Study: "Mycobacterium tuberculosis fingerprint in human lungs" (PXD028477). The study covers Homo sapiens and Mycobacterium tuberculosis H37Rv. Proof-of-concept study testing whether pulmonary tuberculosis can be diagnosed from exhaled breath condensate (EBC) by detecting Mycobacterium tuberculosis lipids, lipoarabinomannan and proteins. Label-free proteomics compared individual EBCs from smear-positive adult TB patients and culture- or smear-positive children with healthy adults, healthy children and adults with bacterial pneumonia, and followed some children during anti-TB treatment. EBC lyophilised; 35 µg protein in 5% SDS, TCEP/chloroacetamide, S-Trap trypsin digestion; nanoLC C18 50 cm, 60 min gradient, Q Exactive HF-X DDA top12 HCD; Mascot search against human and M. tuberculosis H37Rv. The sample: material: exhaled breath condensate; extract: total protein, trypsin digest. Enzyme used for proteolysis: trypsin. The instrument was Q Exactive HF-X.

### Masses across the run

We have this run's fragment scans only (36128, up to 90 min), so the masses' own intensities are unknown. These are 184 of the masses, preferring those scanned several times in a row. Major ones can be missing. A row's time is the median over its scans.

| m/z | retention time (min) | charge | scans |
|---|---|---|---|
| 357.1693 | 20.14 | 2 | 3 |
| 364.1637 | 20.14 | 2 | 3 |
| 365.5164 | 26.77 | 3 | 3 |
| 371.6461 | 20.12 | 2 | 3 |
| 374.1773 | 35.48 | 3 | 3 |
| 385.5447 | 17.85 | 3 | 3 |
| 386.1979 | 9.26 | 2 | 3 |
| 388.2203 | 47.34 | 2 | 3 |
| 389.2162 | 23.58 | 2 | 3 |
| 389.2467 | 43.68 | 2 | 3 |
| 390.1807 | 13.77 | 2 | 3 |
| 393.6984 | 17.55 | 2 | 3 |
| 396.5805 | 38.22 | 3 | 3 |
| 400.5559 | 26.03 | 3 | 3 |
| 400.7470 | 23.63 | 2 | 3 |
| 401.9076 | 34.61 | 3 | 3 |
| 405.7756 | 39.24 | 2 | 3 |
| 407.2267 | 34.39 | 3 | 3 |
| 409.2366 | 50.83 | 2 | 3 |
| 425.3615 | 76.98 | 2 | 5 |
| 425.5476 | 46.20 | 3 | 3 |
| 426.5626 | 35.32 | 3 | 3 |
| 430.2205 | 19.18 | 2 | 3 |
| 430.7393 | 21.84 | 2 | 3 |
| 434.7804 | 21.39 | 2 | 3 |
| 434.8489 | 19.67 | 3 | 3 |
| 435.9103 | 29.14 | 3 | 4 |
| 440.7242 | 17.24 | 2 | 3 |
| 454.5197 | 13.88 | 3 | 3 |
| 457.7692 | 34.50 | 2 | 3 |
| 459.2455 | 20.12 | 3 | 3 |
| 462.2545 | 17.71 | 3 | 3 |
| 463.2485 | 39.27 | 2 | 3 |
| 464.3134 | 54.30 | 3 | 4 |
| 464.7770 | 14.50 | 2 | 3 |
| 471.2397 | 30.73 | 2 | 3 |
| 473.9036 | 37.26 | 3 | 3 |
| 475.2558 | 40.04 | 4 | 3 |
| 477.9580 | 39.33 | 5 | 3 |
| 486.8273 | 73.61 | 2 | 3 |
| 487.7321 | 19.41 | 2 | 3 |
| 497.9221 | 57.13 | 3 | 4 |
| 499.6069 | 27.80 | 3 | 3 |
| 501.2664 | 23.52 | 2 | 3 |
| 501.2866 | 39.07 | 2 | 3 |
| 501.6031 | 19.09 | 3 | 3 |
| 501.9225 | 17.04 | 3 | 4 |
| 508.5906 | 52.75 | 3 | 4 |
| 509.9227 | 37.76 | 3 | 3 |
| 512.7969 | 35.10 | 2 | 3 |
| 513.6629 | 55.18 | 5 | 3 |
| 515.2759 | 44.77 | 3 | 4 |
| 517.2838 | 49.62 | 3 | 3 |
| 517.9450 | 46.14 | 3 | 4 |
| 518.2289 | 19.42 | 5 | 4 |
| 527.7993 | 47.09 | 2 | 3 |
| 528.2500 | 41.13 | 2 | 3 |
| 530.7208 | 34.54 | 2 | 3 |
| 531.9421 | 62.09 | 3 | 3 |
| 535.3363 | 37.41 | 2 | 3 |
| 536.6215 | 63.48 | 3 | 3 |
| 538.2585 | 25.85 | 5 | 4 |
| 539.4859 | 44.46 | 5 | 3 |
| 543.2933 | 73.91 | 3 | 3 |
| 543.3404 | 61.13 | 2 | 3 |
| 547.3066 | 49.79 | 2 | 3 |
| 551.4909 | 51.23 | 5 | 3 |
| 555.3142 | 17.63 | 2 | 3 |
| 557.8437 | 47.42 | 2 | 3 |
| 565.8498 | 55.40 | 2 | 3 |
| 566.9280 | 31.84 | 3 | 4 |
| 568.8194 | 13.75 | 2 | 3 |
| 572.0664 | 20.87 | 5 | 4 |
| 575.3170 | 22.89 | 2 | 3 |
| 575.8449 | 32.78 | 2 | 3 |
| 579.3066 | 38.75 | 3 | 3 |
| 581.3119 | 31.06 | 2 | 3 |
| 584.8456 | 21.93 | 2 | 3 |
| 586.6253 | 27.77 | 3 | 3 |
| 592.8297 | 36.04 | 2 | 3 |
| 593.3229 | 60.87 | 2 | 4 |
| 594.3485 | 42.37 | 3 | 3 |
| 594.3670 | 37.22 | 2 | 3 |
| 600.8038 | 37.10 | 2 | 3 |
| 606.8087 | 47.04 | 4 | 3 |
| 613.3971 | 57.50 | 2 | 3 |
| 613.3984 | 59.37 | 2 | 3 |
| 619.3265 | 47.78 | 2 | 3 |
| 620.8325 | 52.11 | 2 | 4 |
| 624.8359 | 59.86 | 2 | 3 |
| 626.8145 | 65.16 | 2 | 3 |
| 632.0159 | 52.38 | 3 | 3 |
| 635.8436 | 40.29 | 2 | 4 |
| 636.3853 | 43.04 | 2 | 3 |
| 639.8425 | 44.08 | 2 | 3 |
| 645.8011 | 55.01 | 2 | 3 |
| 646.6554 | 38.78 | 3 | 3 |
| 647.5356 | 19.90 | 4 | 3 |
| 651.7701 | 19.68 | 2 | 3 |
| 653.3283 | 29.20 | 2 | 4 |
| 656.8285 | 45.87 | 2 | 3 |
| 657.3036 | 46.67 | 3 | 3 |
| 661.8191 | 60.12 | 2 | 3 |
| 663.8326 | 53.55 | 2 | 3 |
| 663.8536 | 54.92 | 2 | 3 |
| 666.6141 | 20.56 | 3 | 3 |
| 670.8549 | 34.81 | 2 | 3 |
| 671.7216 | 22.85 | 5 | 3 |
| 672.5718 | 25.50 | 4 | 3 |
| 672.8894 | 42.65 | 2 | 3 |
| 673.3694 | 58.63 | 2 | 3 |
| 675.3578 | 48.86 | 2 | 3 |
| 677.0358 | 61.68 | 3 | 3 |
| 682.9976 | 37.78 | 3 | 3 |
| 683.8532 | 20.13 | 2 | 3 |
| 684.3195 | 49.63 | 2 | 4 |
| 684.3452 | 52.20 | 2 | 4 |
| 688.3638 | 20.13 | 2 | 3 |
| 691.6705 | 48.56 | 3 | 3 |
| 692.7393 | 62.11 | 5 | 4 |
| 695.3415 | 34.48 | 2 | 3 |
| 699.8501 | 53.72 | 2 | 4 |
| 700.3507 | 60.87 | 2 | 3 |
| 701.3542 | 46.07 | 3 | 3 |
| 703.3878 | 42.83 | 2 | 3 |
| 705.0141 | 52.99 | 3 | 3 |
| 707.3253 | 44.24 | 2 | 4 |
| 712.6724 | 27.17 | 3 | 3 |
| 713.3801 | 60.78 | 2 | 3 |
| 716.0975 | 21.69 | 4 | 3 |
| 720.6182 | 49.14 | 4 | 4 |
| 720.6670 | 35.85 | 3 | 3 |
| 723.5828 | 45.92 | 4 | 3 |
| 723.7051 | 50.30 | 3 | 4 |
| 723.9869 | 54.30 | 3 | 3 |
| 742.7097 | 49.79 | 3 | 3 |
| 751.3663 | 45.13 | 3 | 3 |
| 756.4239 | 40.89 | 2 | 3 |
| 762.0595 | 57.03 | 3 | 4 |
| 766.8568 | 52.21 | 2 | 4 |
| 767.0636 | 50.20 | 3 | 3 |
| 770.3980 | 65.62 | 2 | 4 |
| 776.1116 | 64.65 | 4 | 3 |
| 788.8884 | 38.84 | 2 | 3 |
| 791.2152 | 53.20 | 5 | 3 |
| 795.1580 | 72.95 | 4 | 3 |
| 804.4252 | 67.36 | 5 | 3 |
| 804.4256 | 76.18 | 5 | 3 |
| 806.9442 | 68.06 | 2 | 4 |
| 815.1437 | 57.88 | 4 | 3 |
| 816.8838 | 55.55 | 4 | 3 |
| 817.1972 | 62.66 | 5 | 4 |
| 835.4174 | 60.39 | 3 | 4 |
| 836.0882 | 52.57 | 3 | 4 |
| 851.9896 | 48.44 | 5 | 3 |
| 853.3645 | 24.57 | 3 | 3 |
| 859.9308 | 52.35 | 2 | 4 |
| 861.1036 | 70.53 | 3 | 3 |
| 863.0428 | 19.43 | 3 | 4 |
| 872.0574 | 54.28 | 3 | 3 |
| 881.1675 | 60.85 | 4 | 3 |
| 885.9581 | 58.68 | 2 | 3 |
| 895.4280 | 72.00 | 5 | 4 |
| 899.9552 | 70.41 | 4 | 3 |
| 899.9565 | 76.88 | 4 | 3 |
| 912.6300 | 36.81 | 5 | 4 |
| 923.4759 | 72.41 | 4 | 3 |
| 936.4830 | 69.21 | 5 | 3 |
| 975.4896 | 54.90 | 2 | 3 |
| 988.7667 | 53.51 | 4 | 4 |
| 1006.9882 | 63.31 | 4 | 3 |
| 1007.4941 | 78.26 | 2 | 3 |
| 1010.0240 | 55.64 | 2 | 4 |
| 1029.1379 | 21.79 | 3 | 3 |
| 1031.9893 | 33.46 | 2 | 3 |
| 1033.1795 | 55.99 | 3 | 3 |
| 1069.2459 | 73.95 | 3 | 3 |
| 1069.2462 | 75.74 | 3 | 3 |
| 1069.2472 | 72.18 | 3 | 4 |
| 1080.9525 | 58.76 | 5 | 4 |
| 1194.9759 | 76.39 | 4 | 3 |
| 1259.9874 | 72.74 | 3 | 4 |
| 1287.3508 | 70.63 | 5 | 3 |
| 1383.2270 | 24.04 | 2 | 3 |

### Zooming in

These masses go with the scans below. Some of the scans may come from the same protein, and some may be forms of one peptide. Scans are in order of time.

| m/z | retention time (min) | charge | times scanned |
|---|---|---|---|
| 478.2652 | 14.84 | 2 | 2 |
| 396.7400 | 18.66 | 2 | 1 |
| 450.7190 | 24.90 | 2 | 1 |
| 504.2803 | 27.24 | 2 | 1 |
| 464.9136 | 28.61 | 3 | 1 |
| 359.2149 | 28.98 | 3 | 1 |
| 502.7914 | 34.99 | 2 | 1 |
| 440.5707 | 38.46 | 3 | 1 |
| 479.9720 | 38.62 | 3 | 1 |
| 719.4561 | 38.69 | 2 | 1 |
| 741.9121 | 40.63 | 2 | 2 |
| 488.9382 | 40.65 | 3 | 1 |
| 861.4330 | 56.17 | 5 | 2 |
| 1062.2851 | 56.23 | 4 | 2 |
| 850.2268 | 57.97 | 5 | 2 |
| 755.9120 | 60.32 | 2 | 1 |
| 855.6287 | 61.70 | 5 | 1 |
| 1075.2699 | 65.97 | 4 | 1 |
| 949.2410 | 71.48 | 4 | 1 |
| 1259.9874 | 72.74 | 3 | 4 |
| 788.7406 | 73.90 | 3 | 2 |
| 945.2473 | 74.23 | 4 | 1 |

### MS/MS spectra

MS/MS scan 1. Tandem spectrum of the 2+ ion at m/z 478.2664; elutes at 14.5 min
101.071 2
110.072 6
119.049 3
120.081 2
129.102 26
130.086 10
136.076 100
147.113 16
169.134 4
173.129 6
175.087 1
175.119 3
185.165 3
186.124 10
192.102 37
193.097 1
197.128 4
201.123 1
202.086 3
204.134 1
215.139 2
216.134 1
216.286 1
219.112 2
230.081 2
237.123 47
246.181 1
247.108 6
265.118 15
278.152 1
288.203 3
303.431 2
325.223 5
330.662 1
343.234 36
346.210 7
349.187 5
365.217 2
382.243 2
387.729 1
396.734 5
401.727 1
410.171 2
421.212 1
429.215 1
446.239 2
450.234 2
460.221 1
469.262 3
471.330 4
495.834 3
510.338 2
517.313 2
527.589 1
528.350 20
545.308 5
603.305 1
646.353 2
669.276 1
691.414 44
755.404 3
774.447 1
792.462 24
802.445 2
Peak labels: y1 (147.113), y2 (246.181), y3 (343.234), y4 (471.330), y5 (528.350), y6 (691.414), y6 2+ (346.210), y7 (792.462), y7 2+ (396.734), b2 (265.118), y1-H2O (129.102), y1-NH3 (130.086), y3-H2O (325.223), y7-H2O (774.447), y7-H2O 2+ (387.729), b2-H2O (247.108), b3-H2O (410.171), a2 (237.123), precursor-H2O 2+ (469.262), int. PV-CO (169.134), int. GK (186.124), int. PV (197.128), int. YGK (349.187), int. GKPV (382.243), int. YGKP (446.239), int. TYGK (450.234), imm. Y (136.076)
Plausible peptides:
1. YTYGKPVK (confidence 99%)

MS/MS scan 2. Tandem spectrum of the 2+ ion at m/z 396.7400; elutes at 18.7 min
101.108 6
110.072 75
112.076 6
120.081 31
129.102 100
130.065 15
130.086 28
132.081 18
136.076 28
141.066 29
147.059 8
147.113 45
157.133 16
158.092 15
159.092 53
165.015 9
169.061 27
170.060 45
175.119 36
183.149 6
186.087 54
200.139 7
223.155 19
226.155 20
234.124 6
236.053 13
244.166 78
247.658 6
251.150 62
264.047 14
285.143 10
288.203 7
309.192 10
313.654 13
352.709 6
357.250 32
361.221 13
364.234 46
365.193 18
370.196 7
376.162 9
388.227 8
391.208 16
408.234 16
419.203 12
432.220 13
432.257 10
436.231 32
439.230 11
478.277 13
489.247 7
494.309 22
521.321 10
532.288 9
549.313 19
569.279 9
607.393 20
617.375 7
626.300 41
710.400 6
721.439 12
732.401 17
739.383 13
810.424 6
Peak labels: y1 (147.113), y2 (244.166), y3 (357.250), y4 (494.309), y4 2+ (247.658), y5 (607.393), y6 (721.439), y6 2+ (361.221), b2 (186.087), b4 (436.231), b5 (549.313), y1-H2O (129.102), y1-NH3 (130.086), y2-H2O (226.155), y6-NH3 2+ (352.709), b2-NH3 (169.061), b4-NH3 (419.203), b5-NH3 (532.288), a2 (158.092), a4 (408.234), a5 (521.321), precursor-NH3 2+ (388.227), int. LHL (364.234), int. NLH (365.193), int. NLHL (478.277), imm. K (101.108), imm. H (110.072)
Plausible peptides:
1. ANLHLPK (confidence 99%)

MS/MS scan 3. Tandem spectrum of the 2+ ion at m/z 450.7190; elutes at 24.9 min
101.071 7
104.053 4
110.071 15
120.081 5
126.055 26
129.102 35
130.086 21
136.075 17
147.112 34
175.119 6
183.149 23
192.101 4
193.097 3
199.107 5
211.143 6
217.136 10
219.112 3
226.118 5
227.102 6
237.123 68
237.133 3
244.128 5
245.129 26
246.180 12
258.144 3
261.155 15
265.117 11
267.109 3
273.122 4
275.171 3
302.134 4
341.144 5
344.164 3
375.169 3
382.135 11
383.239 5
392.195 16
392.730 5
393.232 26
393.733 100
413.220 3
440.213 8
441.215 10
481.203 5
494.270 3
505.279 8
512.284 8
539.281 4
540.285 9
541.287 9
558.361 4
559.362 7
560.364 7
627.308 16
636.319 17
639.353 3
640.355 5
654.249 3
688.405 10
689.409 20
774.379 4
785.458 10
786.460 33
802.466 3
Peak labels: y1 (147.112), y2 (261.155), y3 (392.195), y4 (505.279), y5 (636.319), b2 (265.117), y1-H2O (129.102), y1-NH3 (130.086), y2-NH3 (244.128), y3-NH3 (375.169), a2 (237.123), imm. M (104.053), imm. Y (136.075)
Plausible peptides:
1. TYMIMNK (confidence 99%)

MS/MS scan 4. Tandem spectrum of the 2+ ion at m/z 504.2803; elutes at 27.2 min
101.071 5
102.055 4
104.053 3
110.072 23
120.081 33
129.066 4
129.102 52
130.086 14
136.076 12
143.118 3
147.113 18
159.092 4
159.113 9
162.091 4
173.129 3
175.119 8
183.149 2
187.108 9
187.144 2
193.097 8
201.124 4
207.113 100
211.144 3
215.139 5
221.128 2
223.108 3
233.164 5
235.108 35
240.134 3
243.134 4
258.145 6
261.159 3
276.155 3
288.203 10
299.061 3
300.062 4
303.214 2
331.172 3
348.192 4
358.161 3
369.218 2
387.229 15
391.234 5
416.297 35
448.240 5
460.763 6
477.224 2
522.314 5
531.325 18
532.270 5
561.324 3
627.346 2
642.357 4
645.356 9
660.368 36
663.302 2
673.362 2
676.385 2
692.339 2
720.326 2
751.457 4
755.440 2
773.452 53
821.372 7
Peak labels: y1 (147.113), y2 (303.214), y3 (416.297), y4 (531.325), y5 (660.368), y6 (773.452), y6 2+ (387.229), y7 2+ (460.763), b2 (235.108), b3 (348.192), y1-H2O (129.102), y1-NH3 (130.086), y5-H2O (642.357), y6-H2O (755.440), a2 (207.113), int. LE-CO (215.139), int. FL-CO (233.164), int. LE (243.134), int. FL (261.159), int. LED (358.161), imm. E (102.055), imm. F (120.081)
Plausible peptides:
1. SFLEDIRK (confidence 90%)

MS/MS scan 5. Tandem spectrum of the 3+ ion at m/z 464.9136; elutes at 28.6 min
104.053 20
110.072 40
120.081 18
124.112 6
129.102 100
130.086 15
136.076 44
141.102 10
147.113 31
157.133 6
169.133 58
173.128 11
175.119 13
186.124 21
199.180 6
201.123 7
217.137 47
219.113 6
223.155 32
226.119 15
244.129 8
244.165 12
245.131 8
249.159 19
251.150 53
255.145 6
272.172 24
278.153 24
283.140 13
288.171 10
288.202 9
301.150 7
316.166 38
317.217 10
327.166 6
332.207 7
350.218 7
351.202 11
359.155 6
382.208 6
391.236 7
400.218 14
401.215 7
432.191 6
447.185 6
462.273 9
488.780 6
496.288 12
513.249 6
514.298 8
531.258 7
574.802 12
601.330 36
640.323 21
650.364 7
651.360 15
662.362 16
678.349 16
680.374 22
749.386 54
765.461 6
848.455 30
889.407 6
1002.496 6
Peak labels: y1 (147.113), y2 (278.153), y3 (391.236), y4 (462.273), y6 (678.349), y7 (749.386), y8 (848.455), y9 2+ (488.780), y11 2+ (574.802), y12 2+ (640.323), b2 (245.131), b10 (1002.496), y1-H2O (129.102), y1-NH3 (130.086), a2 (217.137), int. GDK (301.150), int. ALM (316.166), int. ASEA (359.155), int. GDKV (400.218), int. MGDK (432.191), imm. M (104.053)
Plausible peptides:
1. IMGDKVASEALMK (confidence 99%)

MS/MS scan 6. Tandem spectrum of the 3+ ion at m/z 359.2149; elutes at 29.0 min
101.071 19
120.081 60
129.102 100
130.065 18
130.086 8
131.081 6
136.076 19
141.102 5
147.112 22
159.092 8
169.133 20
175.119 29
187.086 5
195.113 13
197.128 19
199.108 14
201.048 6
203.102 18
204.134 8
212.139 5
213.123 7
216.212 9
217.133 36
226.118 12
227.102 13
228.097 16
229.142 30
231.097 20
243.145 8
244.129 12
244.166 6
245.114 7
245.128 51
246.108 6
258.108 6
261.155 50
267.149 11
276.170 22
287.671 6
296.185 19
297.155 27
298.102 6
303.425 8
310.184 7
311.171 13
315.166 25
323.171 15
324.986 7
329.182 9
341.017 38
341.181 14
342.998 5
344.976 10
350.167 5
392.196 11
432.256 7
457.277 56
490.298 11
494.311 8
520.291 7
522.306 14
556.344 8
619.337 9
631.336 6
Peak labels: y1 (147.112), y2 (261.155), y2 2+ (131.081), y4 (457.277), y4 2+ (229.142), y5 (556.344), b2 (245.128), b3 (392.196), b4 (520.291), b5 2+ (310.184), y1-H2O (129.102), y1-NH3 (130.086), y2-H2O (243.145), y2-NH3 (244.129), a2 (217.133), int. PVN (311.171), int. FFKV (522.306), imm. F (120.081)
Plausible peptides:
1. PFFKVPVNK (confidence 99%)

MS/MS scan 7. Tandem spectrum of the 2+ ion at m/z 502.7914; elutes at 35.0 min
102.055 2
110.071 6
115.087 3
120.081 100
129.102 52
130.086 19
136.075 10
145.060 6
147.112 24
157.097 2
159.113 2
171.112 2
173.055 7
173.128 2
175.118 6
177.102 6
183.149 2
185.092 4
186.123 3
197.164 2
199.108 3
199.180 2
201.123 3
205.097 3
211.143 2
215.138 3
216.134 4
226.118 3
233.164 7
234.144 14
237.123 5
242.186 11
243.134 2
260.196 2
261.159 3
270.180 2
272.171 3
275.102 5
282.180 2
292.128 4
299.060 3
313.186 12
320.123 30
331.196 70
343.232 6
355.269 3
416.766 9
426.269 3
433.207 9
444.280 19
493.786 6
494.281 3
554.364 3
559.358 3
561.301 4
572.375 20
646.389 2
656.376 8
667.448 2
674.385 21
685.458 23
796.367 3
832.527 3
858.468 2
Peak labels: y1 (147.112), y2 (234.144), y3 (331.196), y4 (444.280), y5 (572.375), y6 (685.458), y6 2+ (343.232), y7 (832.527), y7 2+ (416.766), b2 (173.055), b3 (320.123), b4 (433.207), b5 (561.301), b6 (674.385), b8 (858.468), y1-H2O (129.102), y1-NH3 (130.086), y2-H2O (216.134), y3-H2O (313.186), y4-H2O (426.269), y5-H2O (554.364), y6-H2O (667.448), b6-H2O (656.376), a2 (145.060), a3 (292.128), a6 (646.389), precursor-H2O 2+ (493.786), precursor-NH3 2+ (494.281), int. PS-CO (157.097), int. GF-CO (177.102), int. IP-CO (183.149), int. PS (185.092), int. GF (205.097), int. IP (211.143), int. FL-CO (233.164), int. LK (242.186), int. FL (261.159), int. LKI (355.269), imm. F (120.081)
Plausible peptides:
1. DGFLKIPSK (confidence 99%)

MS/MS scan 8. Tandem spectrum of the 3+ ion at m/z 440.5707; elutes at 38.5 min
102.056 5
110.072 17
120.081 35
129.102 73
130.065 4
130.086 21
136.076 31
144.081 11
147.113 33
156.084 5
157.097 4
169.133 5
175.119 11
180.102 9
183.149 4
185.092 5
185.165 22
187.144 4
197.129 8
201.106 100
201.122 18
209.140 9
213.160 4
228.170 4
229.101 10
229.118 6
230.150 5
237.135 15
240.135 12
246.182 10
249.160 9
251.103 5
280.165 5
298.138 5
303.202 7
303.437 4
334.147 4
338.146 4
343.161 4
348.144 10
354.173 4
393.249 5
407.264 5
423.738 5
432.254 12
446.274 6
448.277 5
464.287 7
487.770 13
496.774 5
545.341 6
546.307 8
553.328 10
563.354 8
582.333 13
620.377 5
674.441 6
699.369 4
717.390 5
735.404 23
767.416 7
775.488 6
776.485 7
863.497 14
Peak labels: nothing assigned
Plausible peptides: no confident match

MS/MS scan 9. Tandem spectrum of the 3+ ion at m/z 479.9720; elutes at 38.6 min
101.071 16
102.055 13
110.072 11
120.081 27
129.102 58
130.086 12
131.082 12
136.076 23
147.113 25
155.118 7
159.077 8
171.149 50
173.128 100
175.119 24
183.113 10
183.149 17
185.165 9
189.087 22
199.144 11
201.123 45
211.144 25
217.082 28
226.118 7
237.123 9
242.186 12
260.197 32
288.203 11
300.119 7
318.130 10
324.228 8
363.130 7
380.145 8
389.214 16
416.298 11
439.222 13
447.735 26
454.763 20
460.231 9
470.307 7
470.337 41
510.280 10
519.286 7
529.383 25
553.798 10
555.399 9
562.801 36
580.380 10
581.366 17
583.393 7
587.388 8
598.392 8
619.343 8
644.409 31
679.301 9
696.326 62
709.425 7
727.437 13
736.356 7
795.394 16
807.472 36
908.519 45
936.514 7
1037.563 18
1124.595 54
Peak labels: y1 (147.113), y2 (260.197), y4 (470.337), y5 (598.392), b2 (242.186), b7 (727.437), y1-H2O (129.102), y1-NH3 (130.086), y5-NH3 (581.366), b3-NH3 (324.228), b7-H2O (709.425), imm. Q (101.071), imm. E (102.055)
Plausible peptides:
1. IKVIEGSLQPIIK (confidence 90%)

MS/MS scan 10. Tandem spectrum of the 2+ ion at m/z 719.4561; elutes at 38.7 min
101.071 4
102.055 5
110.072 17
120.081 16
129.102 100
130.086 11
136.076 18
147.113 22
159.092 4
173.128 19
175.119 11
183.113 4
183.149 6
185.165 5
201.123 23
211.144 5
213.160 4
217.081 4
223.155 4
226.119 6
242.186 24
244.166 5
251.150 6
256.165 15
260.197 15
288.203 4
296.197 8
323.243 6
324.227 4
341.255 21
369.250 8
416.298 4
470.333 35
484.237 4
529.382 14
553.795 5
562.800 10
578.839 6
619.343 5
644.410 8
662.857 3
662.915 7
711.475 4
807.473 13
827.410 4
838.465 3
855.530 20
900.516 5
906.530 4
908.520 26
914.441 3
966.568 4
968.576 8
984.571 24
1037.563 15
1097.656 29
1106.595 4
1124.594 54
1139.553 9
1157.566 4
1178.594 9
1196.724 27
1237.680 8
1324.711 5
Same neutral mass as scan 9, at another charge and at about the same time. The peaks in common include that scan's b2, y1, y2 and y4.
Peak labels: y1 (147.113), y2 (260.197), y4 (470.333), y6 (711.475), y8 (855.530), y9 (984.571), y10 (1097.656), y11 (1196.724), y12 2+ (662.915), b2 (242.186), b3 (341.255), b9 (968.576), y1-H2O (129.102), y1-NH3 (130.086), y9-H2O (966.568), b3-H2O (323.243), b3-NH3 (324.227), imm. Q (101.071), imm. E (102.055)
Plausible peptides:
1. IKVIEGSLQPIIK (confidence 99%)

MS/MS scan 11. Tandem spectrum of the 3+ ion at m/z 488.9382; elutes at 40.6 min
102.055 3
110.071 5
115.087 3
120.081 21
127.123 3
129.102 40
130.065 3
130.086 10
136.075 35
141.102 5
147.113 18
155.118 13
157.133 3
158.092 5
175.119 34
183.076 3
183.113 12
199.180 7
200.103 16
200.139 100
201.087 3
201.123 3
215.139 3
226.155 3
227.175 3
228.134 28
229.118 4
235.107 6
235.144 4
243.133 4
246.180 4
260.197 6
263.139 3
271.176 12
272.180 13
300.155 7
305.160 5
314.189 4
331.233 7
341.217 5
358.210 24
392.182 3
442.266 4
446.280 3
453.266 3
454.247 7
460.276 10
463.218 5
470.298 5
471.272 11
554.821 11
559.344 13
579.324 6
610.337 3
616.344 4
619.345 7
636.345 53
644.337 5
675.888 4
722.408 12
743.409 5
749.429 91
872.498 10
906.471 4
Peak labels: y1 (147.113), y2 (260.197), y3 (331.233), y4 (460.276), y5 (559.344), y6 (722.408), b6 (644.337), b7 (743.409), b8 (906.471), y1-H2O (129.102), y1-NH3 (130.086), y4-H2O (442.266), b4-H2O (454.247), a6 (616.344), int. VEA (300.155), int. YVE (392.182), int. YVEA (463.218), imm. E (102.055), imm. F (120.081), imm. Y (136.075)
Plausible peptides:
1. VKD[-18.0106]FATVYVEAIK (confidence 65%)
2. VKDFAT[-18.0106]VYVEAIK (confidence 20%)
3. other (confidence 15%)

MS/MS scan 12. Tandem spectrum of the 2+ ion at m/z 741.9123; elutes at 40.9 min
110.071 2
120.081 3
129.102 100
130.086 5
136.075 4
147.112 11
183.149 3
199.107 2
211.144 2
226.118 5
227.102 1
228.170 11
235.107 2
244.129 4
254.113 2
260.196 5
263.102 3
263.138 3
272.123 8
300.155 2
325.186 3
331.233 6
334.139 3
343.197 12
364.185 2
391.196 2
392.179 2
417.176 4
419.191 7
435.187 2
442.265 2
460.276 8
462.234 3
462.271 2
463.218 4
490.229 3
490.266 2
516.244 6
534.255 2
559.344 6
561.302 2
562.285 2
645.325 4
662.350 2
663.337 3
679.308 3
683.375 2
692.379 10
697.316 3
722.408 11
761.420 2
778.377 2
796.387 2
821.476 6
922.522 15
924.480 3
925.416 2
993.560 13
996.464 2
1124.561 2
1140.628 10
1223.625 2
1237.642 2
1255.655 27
Peak labels: y1 (147.112), y2 (260.196), y3 (331.233), y4 (460.276), y5 (559.344), y6 (722.408), y7 (821.476), y8 (922.522), y9 (993.560), y10 (1140.628), y11 (1255.655), y12 2+ (692.379), b2 (228.170), b3 (343.197), b4 (490.266), b5 (561.302), b6 (662.350), b7 (761.420), b8 (924.480), b11 (1223.625), y1-H2O (129.102), y1-NH3 (130.086), y4-H2O (442.265), y11-H2O (1237.642), y12-H2O 2+ (683.375), b2-NH3 (211.144), b3-H2O (325.186), b6-NH3 (645.325), a4 (462.271), int. DF-CO (235.107), int. KD (244.129), int. DF (263.102), int. VY (263.138), int. VEA (300.155), int. DFA (334.139), int. TVY (364.185), int. KDF (391.196), int. YVE (392.179), int. DFAT (435.187), int. KDFA (462.234), int. YVEA (463.218), imm. F (120.081), imm. Y (136.075)
Plausible peptides:
1. VKDFATVYVEAIK (confidence 99%)

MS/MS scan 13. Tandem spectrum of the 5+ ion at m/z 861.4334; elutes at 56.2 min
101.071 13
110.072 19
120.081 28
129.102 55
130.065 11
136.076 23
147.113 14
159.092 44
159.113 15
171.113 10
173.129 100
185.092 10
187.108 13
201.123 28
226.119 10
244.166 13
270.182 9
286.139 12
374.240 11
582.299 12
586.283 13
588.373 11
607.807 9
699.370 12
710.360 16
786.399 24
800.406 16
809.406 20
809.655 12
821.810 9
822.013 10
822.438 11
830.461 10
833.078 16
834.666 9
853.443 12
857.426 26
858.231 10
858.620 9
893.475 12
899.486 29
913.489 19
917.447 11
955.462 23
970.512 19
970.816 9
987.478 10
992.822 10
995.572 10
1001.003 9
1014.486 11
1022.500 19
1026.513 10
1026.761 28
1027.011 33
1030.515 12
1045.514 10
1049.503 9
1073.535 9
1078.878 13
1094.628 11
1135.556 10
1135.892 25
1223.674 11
Peak labels: y1 (147.113), y5 (582.299), y6 (710.360), y7 (857.426), y8 (970.512), y25 3+ (992.822), y26 3+ (1030.515), y27 3+ (1073.535), y28 3+ (1135.556), b2 (201.123), b8 (786.399), b9 (899.486), b11 2+ (607.807), y1-H2O (129.102), y2-NH3 (187.108), a2 (173.129), imm. Q (101.071), imm. H (110.072), imm. F (120.081), imm. W (159.092), y28 3+ iso1 (1135.892)
Plausible peptides:
1. TVGGKEDVIWELLNHAQEHFGKDKPDNFQLFQSPH[+57.0215]GK (confidence 35%)
2. other (confidence 65%)

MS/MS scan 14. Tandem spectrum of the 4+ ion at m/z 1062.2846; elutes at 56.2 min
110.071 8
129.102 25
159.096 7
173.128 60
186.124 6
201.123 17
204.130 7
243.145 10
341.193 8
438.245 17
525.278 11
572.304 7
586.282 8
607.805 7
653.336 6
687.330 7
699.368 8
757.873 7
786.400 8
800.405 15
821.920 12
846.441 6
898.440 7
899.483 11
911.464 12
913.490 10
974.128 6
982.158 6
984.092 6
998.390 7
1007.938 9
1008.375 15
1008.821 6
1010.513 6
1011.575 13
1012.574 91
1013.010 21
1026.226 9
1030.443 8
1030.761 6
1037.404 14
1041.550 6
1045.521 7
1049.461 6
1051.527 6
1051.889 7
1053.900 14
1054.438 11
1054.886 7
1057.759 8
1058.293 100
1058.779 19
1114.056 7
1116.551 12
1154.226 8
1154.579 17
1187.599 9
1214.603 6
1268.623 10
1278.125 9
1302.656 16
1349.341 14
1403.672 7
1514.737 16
Peak labels: y3 (341.193), y4 (438.245), y5 (525.278), y6 (653.336), y7 (800.405), y8 (913.490), y9 (1041.550), y11 (1302.656), y13 (1514.737), y13 2+ (757.873), y14 2+ (821.920), y18 2+ (1045.521), y19 2+ (1114.056), y22 2+ (1278.125), y24 2+ (1403.672), y28 3+ (1116.551), y32 3+ (1268.623), y35 3+ (1349.341), b2 (201.123), b6 (572.304), b7 (687.330), b8 (786.400), b9 (899.483), b11 (1214.603), b11 2+ (607.805), b15 2+ (846.441), b18 2+ (1010.513), b24 3+ (911.464), b26 3+ (982.158), y1-H2O (129.102), y2-H2O (186.124), a2 (173.128), int. GGK (243.145), imm. H (110.071)
Plausible peptides:
1. TVGGKEDVIWELLNHAQEHFGKDKPDNFQLFQSPHGK (confidence 99%)

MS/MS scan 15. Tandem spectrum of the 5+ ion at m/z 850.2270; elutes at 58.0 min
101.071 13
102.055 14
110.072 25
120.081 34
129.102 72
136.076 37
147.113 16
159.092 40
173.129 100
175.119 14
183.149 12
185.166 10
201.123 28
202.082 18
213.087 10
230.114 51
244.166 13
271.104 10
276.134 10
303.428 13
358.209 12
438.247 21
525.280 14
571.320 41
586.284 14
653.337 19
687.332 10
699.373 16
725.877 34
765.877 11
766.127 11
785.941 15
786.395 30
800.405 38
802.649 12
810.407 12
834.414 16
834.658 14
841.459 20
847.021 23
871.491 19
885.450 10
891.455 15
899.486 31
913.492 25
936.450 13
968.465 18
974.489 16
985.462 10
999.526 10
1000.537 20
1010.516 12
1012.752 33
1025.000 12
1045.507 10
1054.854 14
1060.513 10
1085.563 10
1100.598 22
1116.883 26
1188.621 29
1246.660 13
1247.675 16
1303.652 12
Relative to scan 14, the neutral mass is about 0.99 Da heavier. Recurring here: scan 14's b8, b9, b18 2+, y4, y5, y6, y7 and y8. Moved by the same mass, divided by the ion's charge: that scan's y11 to 1303.652, y28 3+ to 1116.883.
Peak labels: y1 (147.113), y4 (438.247), y5 (525.280), y6 (653.337), y7 (800.405), y8 (913.492), y10 (1188.621), y11 (1303.652), y24 3+ (936.450), y27 3+ (1054.854), y28 3+ (1116.883), b2 (201.123), b7 (687.332), b8 (786.395), b9 (899.486), b10 (1085.563), b18 2+ (1010.516), y1-H2O (129.102), a2 (173.129), a9 (871.491), int. PD (213.087), int. FQ (276.134), imm. Q (101.071), imm. E (102.055), imm. H (110.072), imm. F (120.081), imm. W (159.092)
Plausible peptides:
1. TVGGKEDVIWELLNHAQEHFGKDKPDN[+0.9840]FQLFQSPHGK (confidence 70%)
2. TVGGKEDVIWELLNHAQEHFGKDKPDNFQLFQSPHGK via the M+1 peak (confidence 15%)
3. other (confidence 15%)

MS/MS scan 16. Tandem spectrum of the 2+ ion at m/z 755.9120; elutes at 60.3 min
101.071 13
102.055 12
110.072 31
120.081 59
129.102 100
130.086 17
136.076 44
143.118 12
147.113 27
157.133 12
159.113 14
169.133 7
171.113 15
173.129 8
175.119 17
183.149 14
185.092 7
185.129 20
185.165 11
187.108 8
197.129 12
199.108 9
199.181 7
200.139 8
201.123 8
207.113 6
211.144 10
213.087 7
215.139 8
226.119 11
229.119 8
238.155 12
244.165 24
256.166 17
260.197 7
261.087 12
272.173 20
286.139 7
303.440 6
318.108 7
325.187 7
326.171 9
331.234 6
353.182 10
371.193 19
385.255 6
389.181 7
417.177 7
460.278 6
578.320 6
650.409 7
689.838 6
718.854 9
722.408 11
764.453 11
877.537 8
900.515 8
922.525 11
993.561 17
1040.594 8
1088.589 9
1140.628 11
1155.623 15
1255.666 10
Compared with scan 12, the neutral mass is about 28.00 Da heavier. Shared peaks include scan 12's y2, y3, y4, y6, y8, y9, y10 and y11. Moved by the same mass: that scan's b2 to 256.166, b3 to 371.193.
Peak labels: y1 (147.113), y2 (260.197), y3 (331.234), y4 (460.278), y6 (722.408), y8 (922.525), y9 (993.561), y10 (1140.628), y11 (1255.666), b2 (256.166), b3 (371.193), y1-H2O (129.102), y1-NH3 (130.086), b2-H2O (238.155), b3-H2O (353.182), imm. E (102.055), imm. F (120.081), imm. Y (136.076)
Plausible peptides:
1. [+27.9949]-VKDFATVYVEAIK (confidence 80%)
2. VK[+27.9949]DFATVYVEAIK (confidence 10%)

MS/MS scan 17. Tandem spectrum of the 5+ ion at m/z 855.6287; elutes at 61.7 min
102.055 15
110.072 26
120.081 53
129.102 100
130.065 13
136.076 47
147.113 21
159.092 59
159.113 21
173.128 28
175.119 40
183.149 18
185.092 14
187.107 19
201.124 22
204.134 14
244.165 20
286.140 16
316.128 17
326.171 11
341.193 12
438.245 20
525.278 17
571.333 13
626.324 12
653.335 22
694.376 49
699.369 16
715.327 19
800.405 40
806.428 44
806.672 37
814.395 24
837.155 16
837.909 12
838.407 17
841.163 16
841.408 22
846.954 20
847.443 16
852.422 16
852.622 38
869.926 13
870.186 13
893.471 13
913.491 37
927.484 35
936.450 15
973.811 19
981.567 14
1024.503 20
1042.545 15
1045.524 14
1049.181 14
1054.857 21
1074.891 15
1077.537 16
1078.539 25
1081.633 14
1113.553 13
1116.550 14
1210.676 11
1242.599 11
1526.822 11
Peak labels: y1 (147.113), y2 (204.134), y3 (341.193), y4 (438.245), y5 (525.278), y6 (653.335), y7 (800.405), y8 (913.491), y18 2+ (1045.524), y22 3+ (852.422), y25 3+ (973.811), y28 3+ (1116.550), b2 (201.124), b7 (715.327), b8 (814.395), b9 (927.484), b10 (1113.553), b11 (1242.599), b18 2+ (1024.503), b28 3+ (1078.539), y1-H2O (129.102), y2-NH3 (187.107), a2 (173.128), int. SP (185.092), int. K[+27.9949]E (286.140), int. WE (316.128), imm. E (102.055), imm. H (110.072), imm. F (120.081), imm. W (159.092)
Plausible peptides:
1. TVGGK[+27.9949]EDVIWELLNHAQEHFGKDKPDNFQLFQSPHGK (confidence 35%)
2. [+27.9949]-TVGGKEDVIWELLNHAQEHFGKDKPDNFQLFQSPHGK (confidence 35%)
3. other (confidence 30%)

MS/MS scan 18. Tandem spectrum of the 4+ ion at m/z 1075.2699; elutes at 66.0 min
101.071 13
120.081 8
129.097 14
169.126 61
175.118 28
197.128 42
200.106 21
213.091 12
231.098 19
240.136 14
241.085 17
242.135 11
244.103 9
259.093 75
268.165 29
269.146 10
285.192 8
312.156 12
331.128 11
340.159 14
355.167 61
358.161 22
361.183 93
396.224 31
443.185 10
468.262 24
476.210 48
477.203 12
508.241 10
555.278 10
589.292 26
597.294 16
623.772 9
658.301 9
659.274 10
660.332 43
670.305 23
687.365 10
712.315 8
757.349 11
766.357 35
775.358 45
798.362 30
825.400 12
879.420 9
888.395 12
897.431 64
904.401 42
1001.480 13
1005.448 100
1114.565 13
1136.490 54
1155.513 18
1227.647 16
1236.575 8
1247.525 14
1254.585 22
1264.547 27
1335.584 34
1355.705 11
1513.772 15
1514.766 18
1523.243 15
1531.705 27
Peak labels: y1 (175.118), y3 (361.183), y4 (476.210), y5 (589.292), y6 (660.332), y7 (775.358), y8 (904.401), y9 (1005.448), y10 (1136.490), y11 (1264.547), y12 (1335.584), y14 (1531.705), y14 2+ (766.357), b2 (259.093), b3 (358.161), b7 (712.315), b8 (825.400), b11 (1155.513), b12 (1254.585), y7-H2O (757.349), y11-NH3 (1247.525), y11-H2O 2+ (623.772), b5-H2O (508.241), b12-H2O (1236.575), a2 (231.098), int. VP (197.128), int. PAA (240.136), int. VPA (268.165), int. VPD (312.156), int. PVAQ (396.224), int. PAADLS (555.278), imm. Q (101.071)
Plausible peptides:
1. EEVPAADLSDQVPDTESETKILLQGTPVAQMTEDAIDGER (confidence 90%)

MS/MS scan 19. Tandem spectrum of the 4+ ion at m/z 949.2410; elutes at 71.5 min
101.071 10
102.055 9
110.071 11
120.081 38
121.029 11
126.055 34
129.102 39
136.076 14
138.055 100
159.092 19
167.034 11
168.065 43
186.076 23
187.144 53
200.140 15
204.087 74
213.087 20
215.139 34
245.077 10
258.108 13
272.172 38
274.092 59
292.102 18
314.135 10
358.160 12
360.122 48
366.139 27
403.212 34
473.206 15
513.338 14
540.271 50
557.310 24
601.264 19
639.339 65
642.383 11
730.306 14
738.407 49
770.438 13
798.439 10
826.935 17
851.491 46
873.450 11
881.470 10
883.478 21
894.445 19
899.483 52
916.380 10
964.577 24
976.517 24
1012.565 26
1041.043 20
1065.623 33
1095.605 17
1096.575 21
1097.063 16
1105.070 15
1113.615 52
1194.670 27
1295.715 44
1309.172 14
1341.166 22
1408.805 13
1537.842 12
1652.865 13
Peak labels: y2 (272.172), y3 (403.212), y4 (540.271), y5 (639.339), y6 (738.407), y7 (851.491), y8 (964.577), y9 (1065.623), y10 (1194.670), y11 (1295.715), y12 (1408.805), y13 (1537.842), y14 (1652.865), y14 2+ (826.935), y15 2+ (883.478), y16 2+ (976.517), y17 2+ (1041.043), y18 2+ (1105.070), y22 2+ (1341.166), y22 3+ (894.445), b2 (215.139), b5 (513.338), b6 (642.383), b7 (770.438), b8 (899.483), b9 (1012.565), b10 (1113.615), b10 2+ (557.310), y22-CH4SO 2+ (1309.172), b8-H2O (881.470), b10-H2O (1095.605), a2 (187.144), int. AK (200.140), int. PD (213.087), int. DE (245.077), int. EQ (258.108), int. TPD (314.135), int. LDE (358.160), int. PDM[+15.9949] (360.122), int. PDM[+15.9949]L (473.206), int. PDM[+15.9949]LQ (601.264), int. PDM[+15.9949]LQE (730.306), imm. Q (101.071), imm. E (102.055), imm. H (110.071), imm. W (159.092)
Plausible peptides:
1. TLAKVEQELTPDM[+15.9949]LQEWLDELTETLLVVHMPR (confidence 99%)

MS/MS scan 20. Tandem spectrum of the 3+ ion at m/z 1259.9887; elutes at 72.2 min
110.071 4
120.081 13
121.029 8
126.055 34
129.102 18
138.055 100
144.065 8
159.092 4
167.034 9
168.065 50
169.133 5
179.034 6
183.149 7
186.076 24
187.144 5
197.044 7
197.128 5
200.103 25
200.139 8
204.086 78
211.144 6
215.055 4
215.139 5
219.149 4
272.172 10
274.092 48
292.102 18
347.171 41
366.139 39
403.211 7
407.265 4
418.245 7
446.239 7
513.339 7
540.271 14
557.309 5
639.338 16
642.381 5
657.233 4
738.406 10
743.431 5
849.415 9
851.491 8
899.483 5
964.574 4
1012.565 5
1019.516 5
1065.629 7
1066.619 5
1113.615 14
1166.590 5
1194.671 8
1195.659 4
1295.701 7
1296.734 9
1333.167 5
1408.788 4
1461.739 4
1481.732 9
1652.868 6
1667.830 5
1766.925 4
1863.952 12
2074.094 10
Compared with scan 19, this peptide measures about 15.99 Da lighter. The peaks in common include that scan's y6, y7, y8, y9, y10, y11, y12 and y14. Moved by the same mass, divided by the ion's charge: scan 19's y22 2+ to 1333.167.
Peak labels: y2 (272.172), y3 (403.211), y4 (540.271), y5 (639.338), y6 (738.406), y7 (851.491), y8 (964.574), y9 (1065.629), y10 (1194.671), y11 (1295.701), y12 (1408.788), y14 (1652.868), y22 2+ (1333.167), b2 (215.139), b5 (513.339), b6 (642.381), b8 (899.483), b9 (1012.565), b10 (1113.615), b10 2+ (557.309), b2-H2O (197.128), a2 (187.144), imm. H (110.071), imm. W (159.092)
Plausible peptides:
1. TLAKVEQELTPDMLQEWLDELTETLLVVHMPR (confidence 99%)
Probably co-isolated: AQFVPLPVSVSVEFAVAATDC[+57.0215]IAK (2+), giving b2 (200.103), b3 (347.171), b4 (446.239), y8 (849.415), y10 (1019.516), y11 (1166.590), y14 (1481.732), y16 (1667.830), y18 (1863.952), y20 (2074.094)

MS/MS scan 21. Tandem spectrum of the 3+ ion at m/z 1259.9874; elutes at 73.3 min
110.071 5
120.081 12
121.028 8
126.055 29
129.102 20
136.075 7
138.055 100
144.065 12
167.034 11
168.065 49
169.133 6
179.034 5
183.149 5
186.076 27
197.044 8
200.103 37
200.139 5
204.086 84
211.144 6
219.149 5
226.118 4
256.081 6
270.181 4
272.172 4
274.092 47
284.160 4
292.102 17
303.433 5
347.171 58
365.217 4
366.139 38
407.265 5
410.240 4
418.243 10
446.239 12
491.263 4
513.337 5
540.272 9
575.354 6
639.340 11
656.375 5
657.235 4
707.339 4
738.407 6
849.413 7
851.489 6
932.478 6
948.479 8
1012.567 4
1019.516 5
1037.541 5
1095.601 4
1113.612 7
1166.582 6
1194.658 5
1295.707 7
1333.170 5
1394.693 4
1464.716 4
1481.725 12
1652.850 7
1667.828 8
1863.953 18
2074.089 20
The same precursor as scan 20. Recurring here: scan 20's y4, y5, y6, y7, y10, y11, y14 and y22 2+.
Peak labels: y2 (272.172), y4 (540.272), y5 (639.340), y6 (738.407), y7 (851.489), y10 (1194.658), y11 (1295.707), y14 (1652.850), y22 2+ (1333.170), b5 (513.337), b9 (1012.567), b10 (1113.612), b10-H2O (1095.601), imm. H (110.071)
Plausible peptides:
1. TLAKVEQELTPDMLQEWLDELTETLLVVHMPR (confidence 90%)
Probably co-isolated: AQFVPLPVSVSVEFAVAATDC[+57.0215]IAK (2+), giving b2 (200.103), b3 (347.171), b4 (446.239), y4 (491.263), b6 (656.375), y6 (707.339), y8 (849.413), y9 (948.479), y10 (1019.516), y11 (1166.582), y13 (1394.693), y14 (1481.725), y16 (1667.828), y18 (1863.953), y20 (2074.089)

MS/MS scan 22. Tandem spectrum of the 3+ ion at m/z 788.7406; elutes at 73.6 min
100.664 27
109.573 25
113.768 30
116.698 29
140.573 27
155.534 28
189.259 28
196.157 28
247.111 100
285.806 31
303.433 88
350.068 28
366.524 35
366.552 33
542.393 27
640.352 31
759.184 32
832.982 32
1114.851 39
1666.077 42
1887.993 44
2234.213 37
Peak labels: nothing assigned
Plausible peptides: unassigned

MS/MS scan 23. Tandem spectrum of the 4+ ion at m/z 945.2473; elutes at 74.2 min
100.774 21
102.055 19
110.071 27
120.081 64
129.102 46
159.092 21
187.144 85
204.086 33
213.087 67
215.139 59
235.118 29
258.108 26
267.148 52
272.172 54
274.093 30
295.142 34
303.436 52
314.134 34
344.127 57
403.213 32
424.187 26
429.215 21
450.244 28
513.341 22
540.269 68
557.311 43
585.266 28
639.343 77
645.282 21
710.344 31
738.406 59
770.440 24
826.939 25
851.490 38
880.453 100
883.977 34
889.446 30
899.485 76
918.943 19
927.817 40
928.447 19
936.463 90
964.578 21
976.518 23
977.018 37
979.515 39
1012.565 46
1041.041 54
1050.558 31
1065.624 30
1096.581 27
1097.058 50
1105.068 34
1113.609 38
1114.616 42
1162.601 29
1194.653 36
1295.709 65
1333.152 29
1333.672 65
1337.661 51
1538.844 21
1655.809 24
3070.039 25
The same neutral mass as scan 20, at another charge, but 2 min later. Shared peaks include that scan's y4, y5, y6, y7, y8, y9, y10 and y11.
Peak labels: y2 (272.172), y3 (403.213), y4 (540.269), y5 (639.343), y6 (738.406), y7 (851.490), y8 (964.578), y9 (1065.624), y10 (1194.653), y11 (1295.709), y14 2+ (826.939), y16 2+ (976.518), y17 2+ (1041.041), y18 2+ (1105.068), b2 (215.139), b5 (513.341), b7 (770.440), b8 (899.485), b8 2+ (450.244), b9 (1012.565), b10 (1113.609), b10 2+ (557.311), b10-NH3 (1096.581), a2 (187.144), int. PD (213.087), int. EQ (258.108), int. TPD (314.134), int. PDM (344.127), int. EWL (429.215), int. PDMLQ (585.266), imm. E (102.055), imm. H (110.071), imm. W (159.092), y16 2+ iso1 (977.018), b10 iso1 (1114.616)
Plausible peptides:
1. TLAKVEQELTPDMLQEWLDELTETLLVVHMPR (confidence 99%)

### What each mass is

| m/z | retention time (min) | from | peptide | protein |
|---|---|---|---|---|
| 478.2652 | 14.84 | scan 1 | YTYGKPVK | - |
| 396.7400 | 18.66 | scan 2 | ANLHLPK | - |
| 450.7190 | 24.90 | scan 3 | TYMIMNK | - |
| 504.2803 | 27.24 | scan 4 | SFLEDIRK | - |
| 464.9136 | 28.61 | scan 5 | IMGDKVASEALMK | POSTN |
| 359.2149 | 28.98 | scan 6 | PFFKVPVNK | - |
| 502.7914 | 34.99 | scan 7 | DGFLKIPSK | - |
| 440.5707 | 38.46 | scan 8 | no label | - |
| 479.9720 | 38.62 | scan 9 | IKVIEGSLQPIIK | POSTN |
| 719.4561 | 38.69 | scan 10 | IKVIEGSLQPIIK | POSTN |
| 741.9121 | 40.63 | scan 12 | VKDFATVYVEAIK | - |
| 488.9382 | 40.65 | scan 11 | VKD[-18.0106]FATVYVEAIK (site uncertain) | - |
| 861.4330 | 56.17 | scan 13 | TVGGKEDVIWELLNHAQEHFGKDKPDNFQLFQSPH[+57.0215]GK (only a guess) | - |
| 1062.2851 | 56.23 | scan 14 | TVGGKEDVIWELLNHAQEHFGKDKPDNFQLFQSPHGK | - |
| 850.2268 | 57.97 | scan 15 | TVGGKEDVIWELLNHAQEHFGKDKPDN[+0.9840]FQLFQSPHGK (uncertain) | - |
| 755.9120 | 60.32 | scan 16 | [+27.9949]-VKDFATVYVEAIK (site uncertain) | - |
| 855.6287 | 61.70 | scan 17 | TVGGK[+27.9949]EDVIWELLNHAQEHFGKDKPDNFQLFQSPHGK (only a guess) | - |
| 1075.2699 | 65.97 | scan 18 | EEVPAADLSDQVPDTESETKILLQGTPVAQMTEDAIDGER | - |
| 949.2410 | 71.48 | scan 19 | TLAKVEQELTPDM[+15.9949]LQEWLDELTETLLVVHMPR | - |
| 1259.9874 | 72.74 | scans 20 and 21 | TLAKVEQELTPDMLQEWLDELTETLLVVHMPR | - |
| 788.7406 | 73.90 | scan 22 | no label | - |
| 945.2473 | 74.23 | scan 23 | TLAKVEQELTPDMLQEWLDELTETLLVVHMPR | - |

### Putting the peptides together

- Scans 5, 9 and 10: 2 peptides of Periostin (POSTN, Q15063). These scans cover residues 290-302 and 682-694 of its 836 residues.